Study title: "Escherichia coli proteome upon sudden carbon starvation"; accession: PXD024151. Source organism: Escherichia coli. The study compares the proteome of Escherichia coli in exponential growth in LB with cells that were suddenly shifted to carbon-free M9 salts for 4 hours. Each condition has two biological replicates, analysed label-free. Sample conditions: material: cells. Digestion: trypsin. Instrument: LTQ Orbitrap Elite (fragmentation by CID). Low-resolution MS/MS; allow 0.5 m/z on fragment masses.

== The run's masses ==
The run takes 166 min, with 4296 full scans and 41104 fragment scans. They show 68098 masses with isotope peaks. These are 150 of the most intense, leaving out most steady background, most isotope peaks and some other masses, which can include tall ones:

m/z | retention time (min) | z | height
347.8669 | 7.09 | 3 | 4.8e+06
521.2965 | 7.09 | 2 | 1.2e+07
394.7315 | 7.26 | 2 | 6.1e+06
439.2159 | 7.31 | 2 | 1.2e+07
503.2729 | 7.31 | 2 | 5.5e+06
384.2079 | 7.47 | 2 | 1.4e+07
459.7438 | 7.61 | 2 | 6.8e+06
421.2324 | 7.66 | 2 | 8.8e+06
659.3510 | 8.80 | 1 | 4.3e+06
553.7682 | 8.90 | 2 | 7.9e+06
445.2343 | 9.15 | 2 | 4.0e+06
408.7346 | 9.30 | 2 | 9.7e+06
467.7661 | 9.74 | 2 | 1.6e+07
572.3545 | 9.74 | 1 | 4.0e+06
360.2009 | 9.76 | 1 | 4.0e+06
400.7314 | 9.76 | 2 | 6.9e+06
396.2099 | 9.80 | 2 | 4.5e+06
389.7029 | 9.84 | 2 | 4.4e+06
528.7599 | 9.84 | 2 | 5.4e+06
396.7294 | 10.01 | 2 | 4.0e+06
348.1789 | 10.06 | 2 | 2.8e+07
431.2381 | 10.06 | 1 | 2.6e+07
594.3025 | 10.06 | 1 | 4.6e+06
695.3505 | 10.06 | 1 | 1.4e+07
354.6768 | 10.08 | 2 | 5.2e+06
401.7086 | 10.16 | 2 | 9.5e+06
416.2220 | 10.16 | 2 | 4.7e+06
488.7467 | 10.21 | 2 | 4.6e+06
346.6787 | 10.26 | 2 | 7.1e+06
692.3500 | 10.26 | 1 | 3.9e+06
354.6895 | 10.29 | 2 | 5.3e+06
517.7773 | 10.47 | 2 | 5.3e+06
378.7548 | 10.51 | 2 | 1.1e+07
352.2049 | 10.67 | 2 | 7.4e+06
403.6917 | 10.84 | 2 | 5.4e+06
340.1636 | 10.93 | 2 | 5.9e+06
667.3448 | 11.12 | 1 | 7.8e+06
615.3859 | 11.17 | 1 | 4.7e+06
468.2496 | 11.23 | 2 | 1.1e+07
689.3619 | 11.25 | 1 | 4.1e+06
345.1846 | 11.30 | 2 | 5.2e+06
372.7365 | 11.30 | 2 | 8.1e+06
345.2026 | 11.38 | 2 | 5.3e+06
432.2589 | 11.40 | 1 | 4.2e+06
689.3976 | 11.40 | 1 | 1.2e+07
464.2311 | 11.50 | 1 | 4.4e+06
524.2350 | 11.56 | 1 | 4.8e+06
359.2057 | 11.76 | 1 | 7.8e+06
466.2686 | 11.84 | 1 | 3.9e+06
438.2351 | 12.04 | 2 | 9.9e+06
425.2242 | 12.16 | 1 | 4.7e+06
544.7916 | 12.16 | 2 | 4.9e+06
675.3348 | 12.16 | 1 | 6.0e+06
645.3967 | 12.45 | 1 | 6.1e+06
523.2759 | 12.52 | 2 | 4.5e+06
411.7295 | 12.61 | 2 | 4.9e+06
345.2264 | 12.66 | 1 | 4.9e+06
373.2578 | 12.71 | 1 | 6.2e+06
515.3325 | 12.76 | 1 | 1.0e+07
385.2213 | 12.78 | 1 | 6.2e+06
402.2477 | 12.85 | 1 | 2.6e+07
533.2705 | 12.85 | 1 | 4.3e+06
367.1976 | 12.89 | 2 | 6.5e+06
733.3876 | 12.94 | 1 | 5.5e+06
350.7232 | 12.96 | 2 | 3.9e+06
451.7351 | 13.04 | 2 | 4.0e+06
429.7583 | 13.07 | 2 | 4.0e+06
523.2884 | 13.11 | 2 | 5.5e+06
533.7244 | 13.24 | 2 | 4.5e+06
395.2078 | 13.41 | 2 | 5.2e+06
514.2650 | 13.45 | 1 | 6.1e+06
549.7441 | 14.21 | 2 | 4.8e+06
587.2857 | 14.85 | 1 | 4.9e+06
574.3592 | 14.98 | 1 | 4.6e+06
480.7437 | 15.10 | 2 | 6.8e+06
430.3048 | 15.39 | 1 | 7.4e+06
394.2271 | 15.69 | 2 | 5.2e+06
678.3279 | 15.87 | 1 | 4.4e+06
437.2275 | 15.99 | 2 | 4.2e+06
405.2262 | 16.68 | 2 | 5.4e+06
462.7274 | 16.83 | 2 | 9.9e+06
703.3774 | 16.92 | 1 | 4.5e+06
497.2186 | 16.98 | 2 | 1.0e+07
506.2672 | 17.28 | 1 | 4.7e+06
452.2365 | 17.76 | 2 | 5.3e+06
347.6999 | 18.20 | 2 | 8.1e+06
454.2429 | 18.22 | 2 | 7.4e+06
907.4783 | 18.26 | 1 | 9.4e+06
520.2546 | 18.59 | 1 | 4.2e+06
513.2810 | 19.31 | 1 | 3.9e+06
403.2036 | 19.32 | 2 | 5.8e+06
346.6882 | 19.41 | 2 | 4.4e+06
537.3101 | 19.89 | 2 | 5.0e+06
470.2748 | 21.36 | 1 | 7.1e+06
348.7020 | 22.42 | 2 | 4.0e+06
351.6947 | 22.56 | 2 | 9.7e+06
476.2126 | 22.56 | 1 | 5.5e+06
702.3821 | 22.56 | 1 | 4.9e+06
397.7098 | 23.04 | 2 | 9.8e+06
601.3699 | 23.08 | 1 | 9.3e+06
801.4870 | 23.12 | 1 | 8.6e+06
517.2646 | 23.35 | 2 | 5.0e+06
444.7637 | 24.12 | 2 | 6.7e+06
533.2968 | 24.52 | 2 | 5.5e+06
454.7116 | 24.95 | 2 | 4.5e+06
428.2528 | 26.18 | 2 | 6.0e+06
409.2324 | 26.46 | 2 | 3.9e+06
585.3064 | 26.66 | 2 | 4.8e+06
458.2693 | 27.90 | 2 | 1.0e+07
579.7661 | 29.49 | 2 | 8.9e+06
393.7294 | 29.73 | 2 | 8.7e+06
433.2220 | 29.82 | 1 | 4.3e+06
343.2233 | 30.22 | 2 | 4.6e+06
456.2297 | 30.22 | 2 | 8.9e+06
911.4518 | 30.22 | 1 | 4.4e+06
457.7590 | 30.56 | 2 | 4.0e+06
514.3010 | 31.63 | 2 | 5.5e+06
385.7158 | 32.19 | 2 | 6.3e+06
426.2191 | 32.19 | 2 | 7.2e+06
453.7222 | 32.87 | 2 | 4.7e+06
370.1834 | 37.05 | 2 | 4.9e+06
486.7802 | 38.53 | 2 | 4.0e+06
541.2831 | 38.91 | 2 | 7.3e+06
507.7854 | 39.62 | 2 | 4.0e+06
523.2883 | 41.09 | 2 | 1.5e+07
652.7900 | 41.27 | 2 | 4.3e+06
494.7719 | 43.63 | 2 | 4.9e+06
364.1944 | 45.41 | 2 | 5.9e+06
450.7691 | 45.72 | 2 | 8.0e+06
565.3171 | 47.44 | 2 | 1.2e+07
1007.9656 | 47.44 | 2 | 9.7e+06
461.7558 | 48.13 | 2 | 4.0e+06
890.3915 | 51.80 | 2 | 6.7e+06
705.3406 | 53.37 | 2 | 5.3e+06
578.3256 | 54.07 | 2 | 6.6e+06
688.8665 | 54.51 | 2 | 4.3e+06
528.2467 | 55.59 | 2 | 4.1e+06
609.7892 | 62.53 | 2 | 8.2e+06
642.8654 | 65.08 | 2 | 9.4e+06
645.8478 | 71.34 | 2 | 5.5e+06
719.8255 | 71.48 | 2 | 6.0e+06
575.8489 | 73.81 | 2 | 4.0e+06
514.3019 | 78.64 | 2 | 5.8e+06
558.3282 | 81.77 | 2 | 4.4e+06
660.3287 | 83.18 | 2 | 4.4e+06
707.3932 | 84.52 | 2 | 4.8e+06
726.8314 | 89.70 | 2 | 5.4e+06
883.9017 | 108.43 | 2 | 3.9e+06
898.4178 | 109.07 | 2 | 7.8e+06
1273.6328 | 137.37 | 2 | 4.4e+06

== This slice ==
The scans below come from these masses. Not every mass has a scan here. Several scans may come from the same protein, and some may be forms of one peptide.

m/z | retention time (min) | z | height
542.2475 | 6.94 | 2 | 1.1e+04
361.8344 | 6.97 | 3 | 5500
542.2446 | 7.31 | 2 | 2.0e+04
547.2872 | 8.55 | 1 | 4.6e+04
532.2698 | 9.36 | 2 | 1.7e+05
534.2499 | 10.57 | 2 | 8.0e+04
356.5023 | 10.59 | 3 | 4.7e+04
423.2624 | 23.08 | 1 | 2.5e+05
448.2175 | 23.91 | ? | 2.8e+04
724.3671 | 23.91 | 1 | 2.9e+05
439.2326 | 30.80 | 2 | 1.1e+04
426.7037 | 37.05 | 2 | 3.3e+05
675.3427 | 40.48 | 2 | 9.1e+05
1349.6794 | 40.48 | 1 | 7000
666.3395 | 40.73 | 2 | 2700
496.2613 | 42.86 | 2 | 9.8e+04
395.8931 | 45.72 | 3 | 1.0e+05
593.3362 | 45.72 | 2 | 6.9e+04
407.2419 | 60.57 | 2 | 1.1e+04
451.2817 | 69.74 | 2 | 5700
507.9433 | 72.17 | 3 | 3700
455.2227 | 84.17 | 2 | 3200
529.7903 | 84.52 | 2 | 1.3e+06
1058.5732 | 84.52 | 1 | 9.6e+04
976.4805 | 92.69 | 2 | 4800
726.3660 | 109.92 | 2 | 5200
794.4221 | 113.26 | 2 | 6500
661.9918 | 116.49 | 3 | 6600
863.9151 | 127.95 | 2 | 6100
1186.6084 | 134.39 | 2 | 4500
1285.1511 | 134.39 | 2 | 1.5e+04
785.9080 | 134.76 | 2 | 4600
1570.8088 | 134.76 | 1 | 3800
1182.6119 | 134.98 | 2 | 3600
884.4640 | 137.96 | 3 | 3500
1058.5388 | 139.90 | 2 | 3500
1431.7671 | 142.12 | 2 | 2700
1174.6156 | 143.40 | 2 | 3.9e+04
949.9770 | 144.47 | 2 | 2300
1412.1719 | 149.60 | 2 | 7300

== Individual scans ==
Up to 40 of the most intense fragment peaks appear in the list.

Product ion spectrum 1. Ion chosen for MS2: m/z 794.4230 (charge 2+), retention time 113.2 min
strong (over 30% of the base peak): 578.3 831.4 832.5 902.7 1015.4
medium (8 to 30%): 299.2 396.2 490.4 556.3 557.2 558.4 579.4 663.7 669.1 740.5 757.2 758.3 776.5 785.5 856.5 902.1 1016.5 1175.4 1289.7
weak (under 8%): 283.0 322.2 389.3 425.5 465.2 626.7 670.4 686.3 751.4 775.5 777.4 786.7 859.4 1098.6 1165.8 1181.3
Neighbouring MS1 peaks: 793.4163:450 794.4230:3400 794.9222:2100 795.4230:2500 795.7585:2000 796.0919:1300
Potential peptides:
#1 QAVNC(cam)LAPMITLEK	0.99
Annotated peaks: y3 389.3; y4 490.4; y7 831.4; y8 902.7; y9 1015.4; y10 1175.4; y11 1289.7; b3 299.2; b6 686.3; b7 757.2; b10 1098.6; b4-NH3 396.2; b5-NH3 556.3; b6-NH3 669.1; b7-NH3 740.5; precursor-H2O^2+ 785.5; b5-NH3 M+1 557.2; y7 M+1 832.5; y9 M+1 1016.5

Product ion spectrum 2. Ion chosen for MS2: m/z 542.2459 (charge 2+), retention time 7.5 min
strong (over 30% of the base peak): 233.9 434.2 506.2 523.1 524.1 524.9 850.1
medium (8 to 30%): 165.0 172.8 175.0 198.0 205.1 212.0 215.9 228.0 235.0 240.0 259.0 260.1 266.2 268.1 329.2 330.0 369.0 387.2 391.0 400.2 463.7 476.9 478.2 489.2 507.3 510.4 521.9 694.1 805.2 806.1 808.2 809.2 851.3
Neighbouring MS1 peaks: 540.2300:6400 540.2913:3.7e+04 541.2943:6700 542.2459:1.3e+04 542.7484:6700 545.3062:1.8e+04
Potential peptides:
#1 M(ox)QDMKAESK	0.80
#2 MQDM(ox)KAESK	0.15
Annotated peaks for the first candidate: y2 233.9; y4 434.2; y7 808.2; b3 391.0; b4 521.9; b7 850.1; y2-H2O 215.9; b2-NH3 259.0; b7 M+1 851.3

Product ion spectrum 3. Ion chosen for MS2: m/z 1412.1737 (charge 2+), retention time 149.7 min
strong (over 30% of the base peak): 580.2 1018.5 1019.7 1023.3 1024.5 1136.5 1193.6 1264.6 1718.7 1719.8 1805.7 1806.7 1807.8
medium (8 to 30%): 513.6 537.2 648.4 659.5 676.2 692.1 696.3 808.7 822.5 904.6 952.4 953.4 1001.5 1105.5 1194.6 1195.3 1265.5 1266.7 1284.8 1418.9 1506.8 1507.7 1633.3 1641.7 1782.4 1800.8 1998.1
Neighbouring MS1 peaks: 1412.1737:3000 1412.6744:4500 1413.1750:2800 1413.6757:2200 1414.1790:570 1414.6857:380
Potential peptides:
#1 GFNNFIDPISPDELAGLAMESEVDSR	0.90
Annotated peaks: y6 692.1; y8 952.4; y9 1023.3; y10 1136.5; y11 1193.6; y12 1264.6; y14 1506.8; y16 1718.7; y17 1805.7; b5 580.2; b9 1018.5; b10 1105.5; b17 1800.8; b6-NH3 676.2; b9-NH3 1001.5; y11 M+1 1194.6; y12 M+1 1265.5; y14 M+1 1507.7; y17 M+1 1806.7

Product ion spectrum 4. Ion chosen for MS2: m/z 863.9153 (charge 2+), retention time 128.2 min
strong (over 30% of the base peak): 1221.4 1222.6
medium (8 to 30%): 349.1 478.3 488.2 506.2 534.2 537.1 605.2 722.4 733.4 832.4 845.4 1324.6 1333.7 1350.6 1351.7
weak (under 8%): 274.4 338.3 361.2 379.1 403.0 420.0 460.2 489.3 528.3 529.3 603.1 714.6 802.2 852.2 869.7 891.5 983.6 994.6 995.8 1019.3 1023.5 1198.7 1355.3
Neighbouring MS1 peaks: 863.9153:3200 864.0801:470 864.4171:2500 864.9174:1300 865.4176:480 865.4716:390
Potential peptides:
#1 GGYVEPEYVQAMLDR	0.99
Annotated peaks: y4 534.2; y5 605.2; y6 733.4; y7 832.4; y10 1221.4; y11 1350.6; b5 506.2; b9 994.6; b12 1324.6; b5-H2O 488.2; a4 349.1; a5 478.3; y10 M+1 1222.6

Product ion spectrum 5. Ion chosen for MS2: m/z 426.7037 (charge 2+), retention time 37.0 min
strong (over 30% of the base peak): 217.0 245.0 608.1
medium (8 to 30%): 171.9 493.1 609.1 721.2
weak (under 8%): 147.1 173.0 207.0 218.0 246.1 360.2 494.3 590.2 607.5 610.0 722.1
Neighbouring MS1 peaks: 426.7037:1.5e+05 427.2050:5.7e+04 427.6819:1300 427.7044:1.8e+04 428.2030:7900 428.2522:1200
Potential peptides:
#1 MLDTNMK	0.99
Annotated peaks: y1 147.1; y4 493.1; y5 608.1; y6 721.2; b2 245.0; b3 360.2; y5-H2O 590.2; a2 217.0; y4 M+1 494.3; y5 M+1 609.1; y6 M+1 722.1

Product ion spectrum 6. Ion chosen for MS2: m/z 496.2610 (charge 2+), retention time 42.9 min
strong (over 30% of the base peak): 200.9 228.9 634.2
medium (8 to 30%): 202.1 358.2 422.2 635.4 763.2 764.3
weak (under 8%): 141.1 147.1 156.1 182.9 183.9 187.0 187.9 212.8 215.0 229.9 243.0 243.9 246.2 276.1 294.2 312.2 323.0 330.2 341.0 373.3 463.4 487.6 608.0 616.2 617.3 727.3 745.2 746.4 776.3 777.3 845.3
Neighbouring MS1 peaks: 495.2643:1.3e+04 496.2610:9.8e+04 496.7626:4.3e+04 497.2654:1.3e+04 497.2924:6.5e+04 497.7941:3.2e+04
Potential peptides:
#1 DIEPDKFK	0.99
Annotated peaks: y1 147.1; y2 294.2; y3 422.2; y5 634.2; y6 763.2; b2 228.9; b3 358.2; b7 845.3; y2-H2O 276.1; y5-H2O 616.2; y5-NH3 617.3; y6-H2O 745.2; a2 200.9; y6 M+1 764.3

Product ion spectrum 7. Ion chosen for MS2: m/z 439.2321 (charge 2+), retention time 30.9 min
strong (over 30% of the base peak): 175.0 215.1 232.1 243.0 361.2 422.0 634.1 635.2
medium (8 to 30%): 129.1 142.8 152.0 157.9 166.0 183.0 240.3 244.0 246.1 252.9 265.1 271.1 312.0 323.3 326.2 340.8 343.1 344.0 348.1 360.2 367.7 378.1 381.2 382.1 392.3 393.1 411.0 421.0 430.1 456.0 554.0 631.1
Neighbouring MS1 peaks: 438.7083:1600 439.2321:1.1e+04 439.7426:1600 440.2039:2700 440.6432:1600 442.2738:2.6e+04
Potential peptides:
#1 KDVLC(cam)SR	0.85
#2 anything else	0.15
Annotated peaks: y1 175.0; y3 422.0; y5 634.1; b3 343.1; precursor-H2O^2+ 430.1; y5 M+1 635.2

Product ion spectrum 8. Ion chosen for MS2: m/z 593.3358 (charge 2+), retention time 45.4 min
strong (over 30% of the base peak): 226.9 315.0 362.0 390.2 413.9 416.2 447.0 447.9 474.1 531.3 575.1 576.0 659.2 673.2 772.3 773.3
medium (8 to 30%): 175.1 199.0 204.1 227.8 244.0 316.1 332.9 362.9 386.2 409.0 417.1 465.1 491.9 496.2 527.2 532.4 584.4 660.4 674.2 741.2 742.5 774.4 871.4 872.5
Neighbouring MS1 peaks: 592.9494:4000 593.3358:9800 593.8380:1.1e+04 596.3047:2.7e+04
Potential peptides:
#1 ADQVLQDKLR	0.99
Annotated peaks: y1 175.1; y3 416.2; y4 531.3; y5 659.2; y6 772.3; y7 871.4; b3 315.0; b4 413.9; b5 527.2; precursor-H2O^2+ 584.4; y3 M+1 417.1; y4 M+1 532.4; y6 M+1 773.3

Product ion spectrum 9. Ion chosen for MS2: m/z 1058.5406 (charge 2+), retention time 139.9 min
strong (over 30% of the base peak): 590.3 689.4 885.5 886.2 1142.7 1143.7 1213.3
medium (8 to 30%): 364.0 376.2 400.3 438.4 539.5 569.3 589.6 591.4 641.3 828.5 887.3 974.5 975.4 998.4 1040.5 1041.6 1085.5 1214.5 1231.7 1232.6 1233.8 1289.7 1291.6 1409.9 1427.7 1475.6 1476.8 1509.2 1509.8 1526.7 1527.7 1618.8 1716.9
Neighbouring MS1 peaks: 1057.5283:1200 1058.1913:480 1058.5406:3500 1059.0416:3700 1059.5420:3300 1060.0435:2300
Potential peptides:
#1 VQGDVAAWFGSLPVVPEGC(cam)K	0.99
Annotated peaks: y3 364.0; y5 590.3; y6 689.4; y8 885.5; y9 998.4; y10 1085.5; y11 1142.7; y12 1289.7; y13 1475.6; y16 1716.9; b4 400.3; b7 641.3; b9 974.5; b12 1231.7; b14 1427.7; b15 1526.7; b14-H2O 1409.9; b15-NH3 1509.8; y5 M+1 591.4; b12 M+1 1232.6; y13 M+1 1476.8; b15 M+1 1527.7

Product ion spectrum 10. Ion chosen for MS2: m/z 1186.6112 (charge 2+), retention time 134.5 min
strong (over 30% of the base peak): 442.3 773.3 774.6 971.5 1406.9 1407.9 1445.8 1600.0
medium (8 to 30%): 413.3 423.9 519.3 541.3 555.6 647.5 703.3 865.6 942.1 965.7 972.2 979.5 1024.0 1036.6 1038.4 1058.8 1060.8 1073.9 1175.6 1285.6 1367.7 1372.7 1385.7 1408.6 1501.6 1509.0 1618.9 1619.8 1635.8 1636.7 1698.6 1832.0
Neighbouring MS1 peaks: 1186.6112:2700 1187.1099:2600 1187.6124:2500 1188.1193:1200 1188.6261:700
Potential peptides:
#1 (pyro)-QSVDQPVQTGYKAVDSMIPIGR	0.99
Annotated peaks: y4 442.3; y5 555.6; y7 773.3; y10 1058.8; y13 1406.9; y15 1635.8; y17 1832.0; y19^2+ 1038.4; b4 413.3; b5 541.3; b8 865.6; b13 1385.7; b15 1600.0; y15-NH3 1618.9; b13-H2O 1367.7; y13 M+1 1407.9; y15-NH3 M+1 1619.8; y15 M+1 1636.7

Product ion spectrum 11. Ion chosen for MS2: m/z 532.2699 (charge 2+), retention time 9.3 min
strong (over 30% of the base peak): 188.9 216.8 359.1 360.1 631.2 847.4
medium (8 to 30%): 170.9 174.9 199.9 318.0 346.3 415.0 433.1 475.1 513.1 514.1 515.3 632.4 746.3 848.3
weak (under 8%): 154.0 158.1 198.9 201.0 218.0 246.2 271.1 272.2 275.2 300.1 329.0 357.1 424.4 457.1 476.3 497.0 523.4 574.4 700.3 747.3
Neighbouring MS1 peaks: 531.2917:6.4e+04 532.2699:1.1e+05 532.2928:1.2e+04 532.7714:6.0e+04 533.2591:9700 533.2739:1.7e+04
Potential peptides:
#1 SETDGVEAKK	0.99
Annotated peaks: y2 275.2; y3 346.3; y4 475.1; y5 574.4; y6 631.2; y7 746.3; y8 847.4; y8^2+ 424.4; b2 216.8; b3 318.0; b4 433.1; y3-NH3 329.0; y4-H2O 457.1; b2-H2O 198.9; b2-NH3 199.9; b3-H2O 300.1; b4-H2O 415.0; b7-H2O 700.3; a2 188.9; precursor-H2O^2+ 523.4; y4 M+1 476.3; y6 M+1 632.4; y7 M+1 747.3; y8 M+1 848.3

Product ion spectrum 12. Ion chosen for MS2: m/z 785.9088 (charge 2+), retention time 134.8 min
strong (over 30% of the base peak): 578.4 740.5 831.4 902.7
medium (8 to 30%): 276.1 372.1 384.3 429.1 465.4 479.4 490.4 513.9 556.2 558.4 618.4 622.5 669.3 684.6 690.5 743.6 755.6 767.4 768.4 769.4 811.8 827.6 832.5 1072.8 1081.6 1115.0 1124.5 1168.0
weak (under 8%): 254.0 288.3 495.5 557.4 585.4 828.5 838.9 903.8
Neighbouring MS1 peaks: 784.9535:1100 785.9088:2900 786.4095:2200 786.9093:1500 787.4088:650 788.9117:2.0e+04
Compared with scan 1, the neutral mass is about 17.03 Da lighter. Recurring here: scan 1's y4, y7 and y8. Moved by the same mass: that scan's b6 to 669.3, b7 to 740.5, b10 to 1081.6.
Potential peptides:
#1 (pyro)-QAVNC(cam)LAPMITLEK	0.90
Annotated peaks: y2 276.1; y4 490.4; y7 831.4; y8 902.7; b5 556.2; b6 669.3; b7 740.5; b10 1081.6; y5-H2O 585.4; y7 M+1 832.5; y8 M+1 903.8

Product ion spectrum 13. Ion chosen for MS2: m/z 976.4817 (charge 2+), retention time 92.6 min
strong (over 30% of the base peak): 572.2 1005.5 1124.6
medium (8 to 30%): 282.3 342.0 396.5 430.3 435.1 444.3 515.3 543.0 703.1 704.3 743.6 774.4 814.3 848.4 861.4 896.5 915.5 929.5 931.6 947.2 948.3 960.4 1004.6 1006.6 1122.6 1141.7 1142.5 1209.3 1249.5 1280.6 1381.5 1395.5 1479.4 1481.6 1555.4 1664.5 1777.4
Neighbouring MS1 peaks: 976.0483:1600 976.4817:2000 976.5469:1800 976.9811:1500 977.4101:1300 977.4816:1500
Potential peptides:
#1 IIVAC(cam)DAGM(ox)GSSAMGAGVLR	0.99
Annotated peaks: y4 444.3; y5 515.3; y6 572.2; y7 703.1; y8 774.4; y9 861.4; y11 1005.5; y13 1209.3; y14 1280.6; y15 1395.5; y16 1555.4; y17^2+ 814.3; b9 947.2; b10 1004.6; b13 1249.5; b18 1664.5; b9-H2O 929.5; y11 M+1 1006.6

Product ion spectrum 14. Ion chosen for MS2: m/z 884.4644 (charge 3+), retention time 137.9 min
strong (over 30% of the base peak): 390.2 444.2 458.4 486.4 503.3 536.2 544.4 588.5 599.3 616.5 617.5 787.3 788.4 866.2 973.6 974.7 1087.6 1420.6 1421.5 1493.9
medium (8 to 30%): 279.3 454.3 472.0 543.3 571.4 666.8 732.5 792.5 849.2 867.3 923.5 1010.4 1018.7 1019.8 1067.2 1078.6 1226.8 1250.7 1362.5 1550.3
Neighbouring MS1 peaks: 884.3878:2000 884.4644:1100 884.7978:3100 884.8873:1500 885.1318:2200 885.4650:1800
Potential peptides:
#1 FGGQILDTVDIENYISVPKTEGQK	0.90
Annotated peaks: y7 787.3; y9 973.6; y14^3+ 536.2; y18^2+ 1018.7; b4 390.2; b5 503.3; b6 616.5; b6-NH3 599.3; y4-NH3 or y8^2+ 444.2; b6 M+1 617.5; y7 M+1 788.4

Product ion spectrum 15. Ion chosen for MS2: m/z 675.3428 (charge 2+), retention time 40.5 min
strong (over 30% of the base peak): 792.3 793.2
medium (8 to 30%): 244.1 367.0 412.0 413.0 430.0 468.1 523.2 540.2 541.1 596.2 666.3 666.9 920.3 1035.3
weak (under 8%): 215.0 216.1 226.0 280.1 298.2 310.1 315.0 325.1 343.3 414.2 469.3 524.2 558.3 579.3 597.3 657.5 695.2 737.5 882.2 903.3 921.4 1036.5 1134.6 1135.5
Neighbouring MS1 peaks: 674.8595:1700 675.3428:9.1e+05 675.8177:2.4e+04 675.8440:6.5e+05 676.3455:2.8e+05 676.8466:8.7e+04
Potential peptides:
#1 QSVDQPVQTGYK	0.99
Annotated peaks: y2 310.1; y3 367.0; y4 468.1; y5 596.2; y6 695.2; y7 792.3; y8 920.3; y9 1035.3; y10 1134.6; b2 216.1; b3 315.0; b4 430.0; b8 882.2; y8-NH3 903.3; b3-NH3 298.2; b4-H2O 412.0; b4-NH3 413.0; b5-H2O 540.2; b5-NH3 541.1; precursor-H2O^2+ 666.3; y4 M+1 469.3; y5 M+1 597.3; y7 M+1 793.2; y8 M+1 921.4; y9 M+1 1036.5; y10 M+1 1135.5

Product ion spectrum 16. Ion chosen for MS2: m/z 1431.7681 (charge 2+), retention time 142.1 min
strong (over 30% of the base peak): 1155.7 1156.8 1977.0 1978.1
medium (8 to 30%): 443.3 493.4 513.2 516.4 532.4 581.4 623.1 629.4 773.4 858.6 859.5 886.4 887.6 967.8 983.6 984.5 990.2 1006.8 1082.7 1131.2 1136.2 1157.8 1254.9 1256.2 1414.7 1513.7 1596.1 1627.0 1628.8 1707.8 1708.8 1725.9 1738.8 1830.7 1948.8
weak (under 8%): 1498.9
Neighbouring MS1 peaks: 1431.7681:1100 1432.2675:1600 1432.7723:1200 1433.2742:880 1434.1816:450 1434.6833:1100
Potential peptides:
#1 IAAEGALPYPPGVLC(cam)VVPGEVWGGAVQR	0.90
Annotated peaks: y7 773.4; y11 1155.7; y12 1254.9; y14 1513.7; y15 1627.0; y16 1725.9; y19 1977.0; b6 513.2; b9 886.4; b10 983.6; y9-NH3 984.5; y16-NH3 1708.8; a9 858.6; b17 or y16-H2O 1707.8; y11 M+1 1156.8; y19 M+1 1978.1

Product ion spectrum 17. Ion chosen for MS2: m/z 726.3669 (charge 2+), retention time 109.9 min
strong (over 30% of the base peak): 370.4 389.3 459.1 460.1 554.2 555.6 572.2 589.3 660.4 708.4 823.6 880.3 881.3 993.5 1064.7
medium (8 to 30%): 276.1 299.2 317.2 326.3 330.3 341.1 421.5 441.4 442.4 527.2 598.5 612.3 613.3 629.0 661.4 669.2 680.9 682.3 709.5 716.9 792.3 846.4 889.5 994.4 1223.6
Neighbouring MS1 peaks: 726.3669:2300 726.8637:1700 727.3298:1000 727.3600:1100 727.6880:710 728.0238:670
Potential peptides:
#1 NSDAALGYAEALTR	0.99
Annotated peaks: y2 276.1; y3 389.3; y5 589.3; y6 660.4; y7 823.6; y8 880.3; y9 993.5; y10 1064.7; y13^2+ 669.2; b3 317.2; b5 459.1; b6 572.2; b7 629.0; b8 792.3; b3-H2O 299.2; b6-H2O 554.2; b7-NH3 612.3; b9-NH3 846.4; y6 M+1 661.4; y8 M+1 881.3

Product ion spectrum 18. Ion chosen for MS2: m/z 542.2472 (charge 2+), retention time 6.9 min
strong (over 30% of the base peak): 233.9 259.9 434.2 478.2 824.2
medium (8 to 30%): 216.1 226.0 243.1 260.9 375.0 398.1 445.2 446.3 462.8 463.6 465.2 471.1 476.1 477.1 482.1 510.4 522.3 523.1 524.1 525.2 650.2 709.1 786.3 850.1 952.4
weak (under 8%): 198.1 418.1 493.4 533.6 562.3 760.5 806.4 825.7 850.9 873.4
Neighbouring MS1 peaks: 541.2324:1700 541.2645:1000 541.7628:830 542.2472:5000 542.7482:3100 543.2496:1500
Potential peptides:
#1 MQDM(ox)KAESK	0.99
Annotated peaks: y2 233.9; y4 434.2; y5 562.3; y6 709.1; y7 824.2; y8 952.4; b2 259.9; b3 375.0; b5 650.2; b7 850.1; y2-H2O 216.1; y7-H2O 806.4; b2-NH3 243.1

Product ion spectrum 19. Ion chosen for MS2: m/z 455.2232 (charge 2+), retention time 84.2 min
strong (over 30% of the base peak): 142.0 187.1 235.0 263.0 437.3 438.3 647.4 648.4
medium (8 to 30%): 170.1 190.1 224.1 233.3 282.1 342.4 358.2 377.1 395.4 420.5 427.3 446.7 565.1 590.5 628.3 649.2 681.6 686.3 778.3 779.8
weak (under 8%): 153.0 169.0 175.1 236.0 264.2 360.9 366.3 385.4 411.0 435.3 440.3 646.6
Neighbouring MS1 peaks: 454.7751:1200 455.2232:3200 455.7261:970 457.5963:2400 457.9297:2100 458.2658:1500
Potential peptides:
#1 MMGGLWSK	0.99
Annotated peaks: y3 420.5; y5 590.5; y6 647.4; y7 778.3; b2 263.0; b4 377.1; a2 235.0; y6 M+1 648.4

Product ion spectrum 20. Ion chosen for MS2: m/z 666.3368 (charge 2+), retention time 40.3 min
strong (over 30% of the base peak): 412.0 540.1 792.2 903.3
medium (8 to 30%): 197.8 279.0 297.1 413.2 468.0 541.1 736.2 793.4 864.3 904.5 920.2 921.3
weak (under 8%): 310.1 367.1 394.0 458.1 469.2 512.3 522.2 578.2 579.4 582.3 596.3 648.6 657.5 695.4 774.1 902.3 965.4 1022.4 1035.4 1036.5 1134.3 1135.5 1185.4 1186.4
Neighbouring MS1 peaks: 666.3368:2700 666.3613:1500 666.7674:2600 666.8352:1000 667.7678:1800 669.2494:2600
Relative to scan 15, this peptide measures about 18.01 Da lighter. Shared peaks include scan 15's y3, y4, y5, y6, y7, y8, y9 and y10. Moved by the same mass: scan 15's b2 to 197.8, b3 to 297.1, b4 to 412.0, b8 to 864.3.
Potential peptides:
#1 QS(-h2o)VDQPVQTGYK	0.85
#2 anything else	0.15
Annotated peaks: y2 310.1; y3 367.1; y4 468.0; y5 596.3; y6 695.4; y7 792.2; y8 920.2; y9 1035.4; y10 1134.3; b2 197.8; b3 297.1; b4 412.0; b5 540.1; b7 736.2; b8 864.3; b9 965.4; b10 1022.4; y5-H2O 578.2; y7-H2O 774.1; y8-H2O 902.3; y8-NH3 903.3; b3-H2O 279.0; b4-H2O 394.0; b5-H2O 522.2; a5 512.3; b4 M+1 413.2; y4 M+1 469.2; b5 M+1 541.1; y7 M+1 793.4; y8 M+1 921.3; y9 M+1 1036.5

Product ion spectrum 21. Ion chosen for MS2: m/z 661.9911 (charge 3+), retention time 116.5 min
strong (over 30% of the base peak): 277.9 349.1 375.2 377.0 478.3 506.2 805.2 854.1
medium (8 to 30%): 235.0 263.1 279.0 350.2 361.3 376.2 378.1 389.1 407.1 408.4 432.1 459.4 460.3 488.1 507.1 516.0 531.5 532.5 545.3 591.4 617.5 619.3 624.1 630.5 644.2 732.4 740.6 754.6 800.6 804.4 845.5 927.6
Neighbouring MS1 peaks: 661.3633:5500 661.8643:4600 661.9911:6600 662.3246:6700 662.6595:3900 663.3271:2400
Potential peptides:
#1 GGYVEPEYVQAMLDREK	0.90
Annotated peaks: y3 432.1; y9^2+ 545.3; y13^2+ 804.4; y14^2+ 854.1; y15^3+ 624.1; b3 277.9; b4 377.0; b5 506.2; b5 M+1 507.1

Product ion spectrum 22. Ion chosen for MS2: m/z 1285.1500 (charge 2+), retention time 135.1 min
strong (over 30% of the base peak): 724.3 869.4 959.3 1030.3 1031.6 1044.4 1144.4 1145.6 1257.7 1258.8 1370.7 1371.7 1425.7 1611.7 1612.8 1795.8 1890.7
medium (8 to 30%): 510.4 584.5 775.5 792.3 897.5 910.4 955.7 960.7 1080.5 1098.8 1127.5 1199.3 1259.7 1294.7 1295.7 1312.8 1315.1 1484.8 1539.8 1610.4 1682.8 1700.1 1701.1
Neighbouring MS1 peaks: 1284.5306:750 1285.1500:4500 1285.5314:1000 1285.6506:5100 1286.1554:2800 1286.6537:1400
Potential peptides:
#1 IADELEAQSEIILNANAQDVADAR	0.90
Annotated peaks: y9 959.3; y10 1030.3; y11 1144.4; y12 1257.7; y13 1370.7; y15 1612.8; y16 1700.1; b11 1199.3; b12 1312.8; b13 1425.7; b14 1539.8; b17 1795.8; y11-NH3 1127.5; y16-NH3 1682.8; b7-H2O 724.3; b12-H2O 1294.7; b12-NH3 1295.7; y12 M+1 1258.8; y16 M+1 1701.1

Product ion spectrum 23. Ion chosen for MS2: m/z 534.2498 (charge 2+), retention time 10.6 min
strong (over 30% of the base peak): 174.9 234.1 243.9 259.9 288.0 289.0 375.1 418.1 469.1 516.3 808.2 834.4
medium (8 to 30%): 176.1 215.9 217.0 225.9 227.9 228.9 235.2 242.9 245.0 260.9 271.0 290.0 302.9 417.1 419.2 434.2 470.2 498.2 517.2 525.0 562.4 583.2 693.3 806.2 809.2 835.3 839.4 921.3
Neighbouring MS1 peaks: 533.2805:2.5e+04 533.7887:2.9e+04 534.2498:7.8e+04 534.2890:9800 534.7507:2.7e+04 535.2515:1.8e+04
Compared with scan 18, the neutral mass is about 15.99 Da lighter. The peaks in common include scan 18's b2, b3, y2, y4 and y5. Moved by the same mass: scan 18's b7 to 834.4, y6 to 693.3, y7 to 808.2.
Potential peptides:
#1 MQDMKAESK	0.99
Annotated peaks: y2 234.1; y4 434.2; y5 562.4; y6 693.3; y7 808.2; y8^2+ 469.1; b2 259.9; b3 375.1; b7 834.4; b8 921.3; y4-NH3 417.1; b2-NH3 242.9; y7 M+1 809.2; b7 M+1 835.3

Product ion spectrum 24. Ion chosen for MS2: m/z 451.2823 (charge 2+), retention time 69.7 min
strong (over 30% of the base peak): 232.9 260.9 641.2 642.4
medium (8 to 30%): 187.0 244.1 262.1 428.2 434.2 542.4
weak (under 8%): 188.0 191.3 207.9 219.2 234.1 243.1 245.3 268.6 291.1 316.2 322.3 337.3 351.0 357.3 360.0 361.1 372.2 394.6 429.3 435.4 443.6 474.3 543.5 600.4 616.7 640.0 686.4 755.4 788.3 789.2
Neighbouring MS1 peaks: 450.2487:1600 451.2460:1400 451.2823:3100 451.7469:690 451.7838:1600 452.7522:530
Potential peptides:
#1 IFVNPAIK	0.99
Annotated peaks: y4 428.2; y5 542.4; y6 641.2; y7 788.3; y7^2+ 394.6; b2 260.9; b3 360.0; b4 474.3; b7 755.4; b2-NH3 244.1; a2 232.9; y4 M+1 429.3; y5 M+1 543.5; y6 M+1 642.4

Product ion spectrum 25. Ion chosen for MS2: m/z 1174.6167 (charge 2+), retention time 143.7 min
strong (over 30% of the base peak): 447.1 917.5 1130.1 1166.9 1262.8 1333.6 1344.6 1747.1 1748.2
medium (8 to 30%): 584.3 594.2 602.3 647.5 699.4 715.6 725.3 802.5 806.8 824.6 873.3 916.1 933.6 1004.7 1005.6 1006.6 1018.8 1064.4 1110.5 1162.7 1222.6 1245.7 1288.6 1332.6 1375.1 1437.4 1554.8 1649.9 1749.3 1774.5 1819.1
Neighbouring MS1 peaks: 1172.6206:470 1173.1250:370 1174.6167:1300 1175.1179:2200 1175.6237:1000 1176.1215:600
Potential peptides:
#1 (pyro)-QKQYAPMSVAQQSLVLFAAER	0.90
Annotated peaks: y9 1005.6; y15 1649.9; y16 1747.1; b5 602.3; b6 699.4; b8 917.5; b5-H2O 584.3; a7 802.5; y16 M+1 1748.2

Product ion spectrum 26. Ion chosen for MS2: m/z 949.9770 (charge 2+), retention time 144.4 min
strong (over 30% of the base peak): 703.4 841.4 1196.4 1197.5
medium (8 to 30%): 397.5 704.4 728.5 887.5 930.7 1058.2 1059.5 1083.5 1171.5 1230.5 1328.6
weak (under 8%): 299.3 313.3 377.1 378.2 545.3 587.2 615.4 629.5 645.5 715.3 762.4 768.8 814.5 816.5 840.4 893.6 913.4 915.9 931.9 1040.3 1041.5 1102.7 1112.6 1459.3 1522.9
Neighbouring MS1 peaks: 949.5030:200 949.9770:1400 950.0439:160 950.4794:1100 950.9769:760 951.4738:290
Potential peptides:
#1 (pyro)-QMADWLIQNIPQTTEK	0.90
Annotated peaks: y3 377.1; y6 703.4; y7 816.5; y8 930.7; y10 1171.5; b5 615.4; b6 728.5; b7 841.4; b9 1083.5; b10 1196.4; b13 1522.9; y8-NH3 913.4; y9-NH3 1041.5; a5 587.2; y6 M+1 704.4; b10 M+1 1197.5

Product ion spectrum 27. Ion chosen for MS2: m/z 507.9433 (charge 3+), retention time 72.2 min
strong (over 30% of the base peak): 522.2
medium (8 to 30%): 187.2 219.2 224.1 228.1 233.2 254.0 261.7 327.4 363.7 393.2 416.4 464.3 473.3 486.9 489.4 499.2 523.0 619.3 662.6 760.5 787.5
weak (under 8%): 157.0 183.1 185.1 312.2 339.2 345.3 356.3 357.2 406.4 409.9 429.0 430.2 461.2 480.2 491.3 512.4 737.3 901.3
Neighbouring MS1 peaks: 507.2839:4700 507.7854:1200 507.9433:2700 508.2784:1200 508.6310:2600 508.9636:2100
Potential peptides:
#1 TPIAEGGKFVPYSR	0.90
Annotated peaks: y4 522.2; y4^2+ 261.7; y12^2+ 662.6; b3 312.2; b5 512.4; b9 901.3; b8-NH3 737.3; y4 M+1 523.0

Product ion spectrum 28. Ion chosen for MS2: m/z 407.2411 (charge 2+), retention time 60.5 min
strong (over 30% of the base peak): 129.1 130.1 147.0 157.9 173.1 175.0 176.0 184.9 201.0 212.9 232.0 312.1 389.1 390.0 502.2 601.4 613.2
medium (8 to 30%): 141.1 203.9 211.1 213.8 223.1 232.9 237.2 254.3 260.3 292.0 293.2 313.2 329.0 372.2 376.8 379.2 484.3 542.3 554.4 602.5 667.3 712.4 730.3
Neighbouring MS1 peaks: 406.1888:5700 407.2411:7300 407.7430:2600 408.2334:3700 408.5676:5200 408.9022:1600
Potential peptides: not identified

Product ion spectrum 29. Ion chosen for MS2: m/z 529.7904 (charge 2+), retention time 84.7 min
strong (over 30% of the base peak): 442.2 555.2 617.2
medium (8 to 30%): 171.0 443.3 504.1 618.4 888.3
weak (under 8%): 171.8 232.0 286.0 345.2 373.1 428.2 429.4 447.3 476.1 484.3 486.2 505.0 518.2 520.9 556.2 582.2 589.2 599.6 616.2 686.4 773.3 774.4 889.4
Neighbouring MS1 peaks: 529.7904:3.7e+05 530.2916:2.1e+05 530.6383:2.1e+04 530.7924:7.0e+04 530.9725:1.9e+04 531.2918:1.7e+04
Against scan 10, the neutral mass is about 1313.64 Da lighter. Recurring here: scan 10's y4, y5 and y7. Moved by the same mass: that scan's b15 to 286.0 (b3 here).
Potential peptides:
#1 AVDSMIPIGR	0.99
Annotated peaks: y2 232.0; y4 442.2; y5 555.2; y7 773.3; y8 888.3; b2 171.0; b3 286.0; b4 373.1; b5 504.1; b6 617.2; b5-H2O 486.2; a6 589.2; y4 M+1 443.3; b5 M+1 505.0; y5 M+1 556.2; b6 M+1 618.4; y7 M+1 774.4; y8 M+1 889.4

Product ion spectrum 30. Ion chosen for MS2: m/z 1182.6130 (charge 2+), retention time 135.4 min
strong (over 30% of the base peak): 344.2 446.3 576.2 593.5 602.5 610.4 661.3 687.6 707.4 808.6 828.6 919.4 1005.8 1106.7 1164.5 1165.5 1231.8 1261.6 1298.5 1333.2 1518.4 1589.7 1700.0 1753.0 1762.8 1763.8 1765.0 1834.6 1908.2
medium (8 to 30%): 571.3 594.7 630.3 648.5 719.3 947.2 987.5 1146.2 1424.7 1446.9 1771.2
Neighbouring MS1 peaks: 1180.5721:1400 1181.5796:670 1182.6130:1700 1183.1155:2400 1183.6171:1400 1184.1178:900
Against scan 25, the neutral mass is about 15.99 Da heavier. Shared peaks include scan 25's b5 and y9. Moved by the same mass: that scan's y16 to 1762.8.
Potential peptides:
#1 (pyro)-QKQYAPM(ox)SVAQQSLVLFAAER	0.90
Annotated peaks: y4 446.3; y5 593.5; y9 1005.8; y11 1261.6; y16 1762.8; b5 602.5; b11 1231.8; b13 1446.9; b7-H2O 828.6; y9-H2O or b18-NH3^2+ 987.5; y16 M+1 1763.8

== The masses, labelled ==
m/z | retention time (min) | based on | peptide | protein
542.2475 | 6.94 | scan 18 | MQDM(ox)KAESK | mtlA
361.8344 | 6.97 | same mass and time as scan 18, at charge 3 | MQDM(ox)KAESK | mtlA
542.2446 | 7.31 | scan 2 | M(ox)QDMKAESK (site uncertain) | mtlA
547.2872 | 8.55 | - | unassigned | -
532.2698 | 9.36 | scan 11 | SETDGVEAKK | yciE
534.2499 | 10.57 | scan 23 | MQDMKAESK | mtlA
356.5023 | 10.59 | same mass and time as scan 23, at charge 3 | MQDMKAESK | mtlA
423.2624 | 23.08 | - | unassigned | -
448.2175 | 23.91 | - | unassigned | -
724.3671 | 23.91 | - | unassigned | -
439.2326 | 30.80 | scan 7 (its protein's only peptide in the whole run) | KDVLC(cam)SR | yuaC (rests on one peptide)
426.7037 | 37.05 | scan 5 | MLDTNMK | ahpF
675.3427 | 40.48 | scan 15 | QSVDQPVQTGYK | atpA
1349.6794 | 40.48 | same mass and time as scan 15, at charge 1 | QSVDQPVQTGYK | atpA
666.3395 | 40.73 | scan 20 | QS(-h2o)VDQPVQTGYK | atpA
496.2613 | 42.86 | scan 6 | DIEPDKFK | ycaC
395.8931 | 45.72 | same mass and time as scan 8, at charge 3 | ADQVLQDKLR | ahpF
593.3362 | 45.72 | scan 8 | ADQVLQDKLR | ahpF
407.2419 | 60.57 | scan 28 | unassigned | -
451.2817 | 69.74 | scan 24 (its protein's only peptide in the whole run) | IFVNPAIK | mepA (rests on one peptide)
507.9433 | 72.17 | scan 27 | TPIAEGGKFVPYSR | ydcS
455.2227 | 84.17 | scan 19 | MMGGLWSK | nuoM
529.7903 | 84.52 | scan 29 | AVDSMIPIGR | atpA
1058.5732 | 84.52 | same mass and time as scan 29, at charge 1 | AVDSMIPIGR | atpA
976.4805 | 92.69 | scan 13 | IIVAC(cam)DAGM(ox)GSSAMGAGVLR | mtlA
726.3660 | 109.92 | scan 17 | NSDAALGYAEALTR | ccmH
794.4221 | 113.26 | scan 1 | QAVNC(cam)LAPMITLEK | rfaH
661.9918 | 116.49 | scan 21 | GGYVEPEYVQAMLDREK | mtlA
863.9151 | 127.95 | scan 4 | GGYVEPEYVQAMLDR | mtlA
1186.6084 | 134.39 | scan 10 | (pyro)-QSVDQPVQTGYKAVDSMIPIGR | atpA
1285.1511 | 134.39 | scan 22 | IADELEAQSEIILNANAQDVADAR | proA
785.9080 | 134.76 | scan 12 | (pyro)-QAVNC(cam)LAPMITLEK | rfaH
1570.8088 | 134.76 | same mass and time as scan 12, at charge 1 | (pyro)-QAVNC(cam)LAPMITLEK | rfaH
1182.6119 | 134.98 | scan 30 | (pyro)-QKQYAPM(ox)SVAQQSLVLFAAER | atpA
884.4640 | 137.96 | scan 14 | FGGQILDTVDIENYISVPKTEGQK | ahpF
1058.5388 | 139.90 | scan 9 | VQGDVAAWFGSLPVVPEGC(cam)K | ydcS
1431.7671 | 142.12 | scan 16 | IAAEGALPYPPGVLC(cam)VVPGEVWGGAVQR | speC
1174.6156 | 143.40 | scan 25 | (pyro)-QKQYAPMSVAQQSLVLFAAER | atpA
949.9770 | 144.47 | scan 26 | (pyro)-QMADWLIQNIPQTTEK | yciE
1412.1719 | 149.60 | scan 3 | GFNNFIDPISPDELAGLAMESEVDSR | roxA

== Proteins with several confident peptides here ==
- Scans 2, 4, 13, 18, 21 and 23: 4 peptides of PTS system mannitol-specific EIICBA component (mtlA, P00550). These scans cover residues 352-360, 380-399 and 524-540 of its 637 residues.
- Scans 5, 8 and 14: 3 peptides of Alkyl hydroperoxide reductase subunit F (ahpF, P35340). These scans cover residues 1-7, 245-268 and 392-401 of its 521 residues.
- Scans 9 and 27: 2 peptides of Bifunctional polyhydroxybutyrate synthase / ABC transporter periplasmic binding protein (ydcS, P76108). These scans cover residues 311-330 and 356-369 of its 381 residues.
- Scans 10, 15, 20, 25, 29 and 30: 4 peptides of ATP synthase subunit alpha (atpA, P0ABB2). These scans cover residues 140-161 and 433-453 of its 513 residues.
- Scans 11 and 26: 2 peptides of Protein YciE (yciE, P21363). These scans cover residues 139-154 and 159-168 of its 168 residues.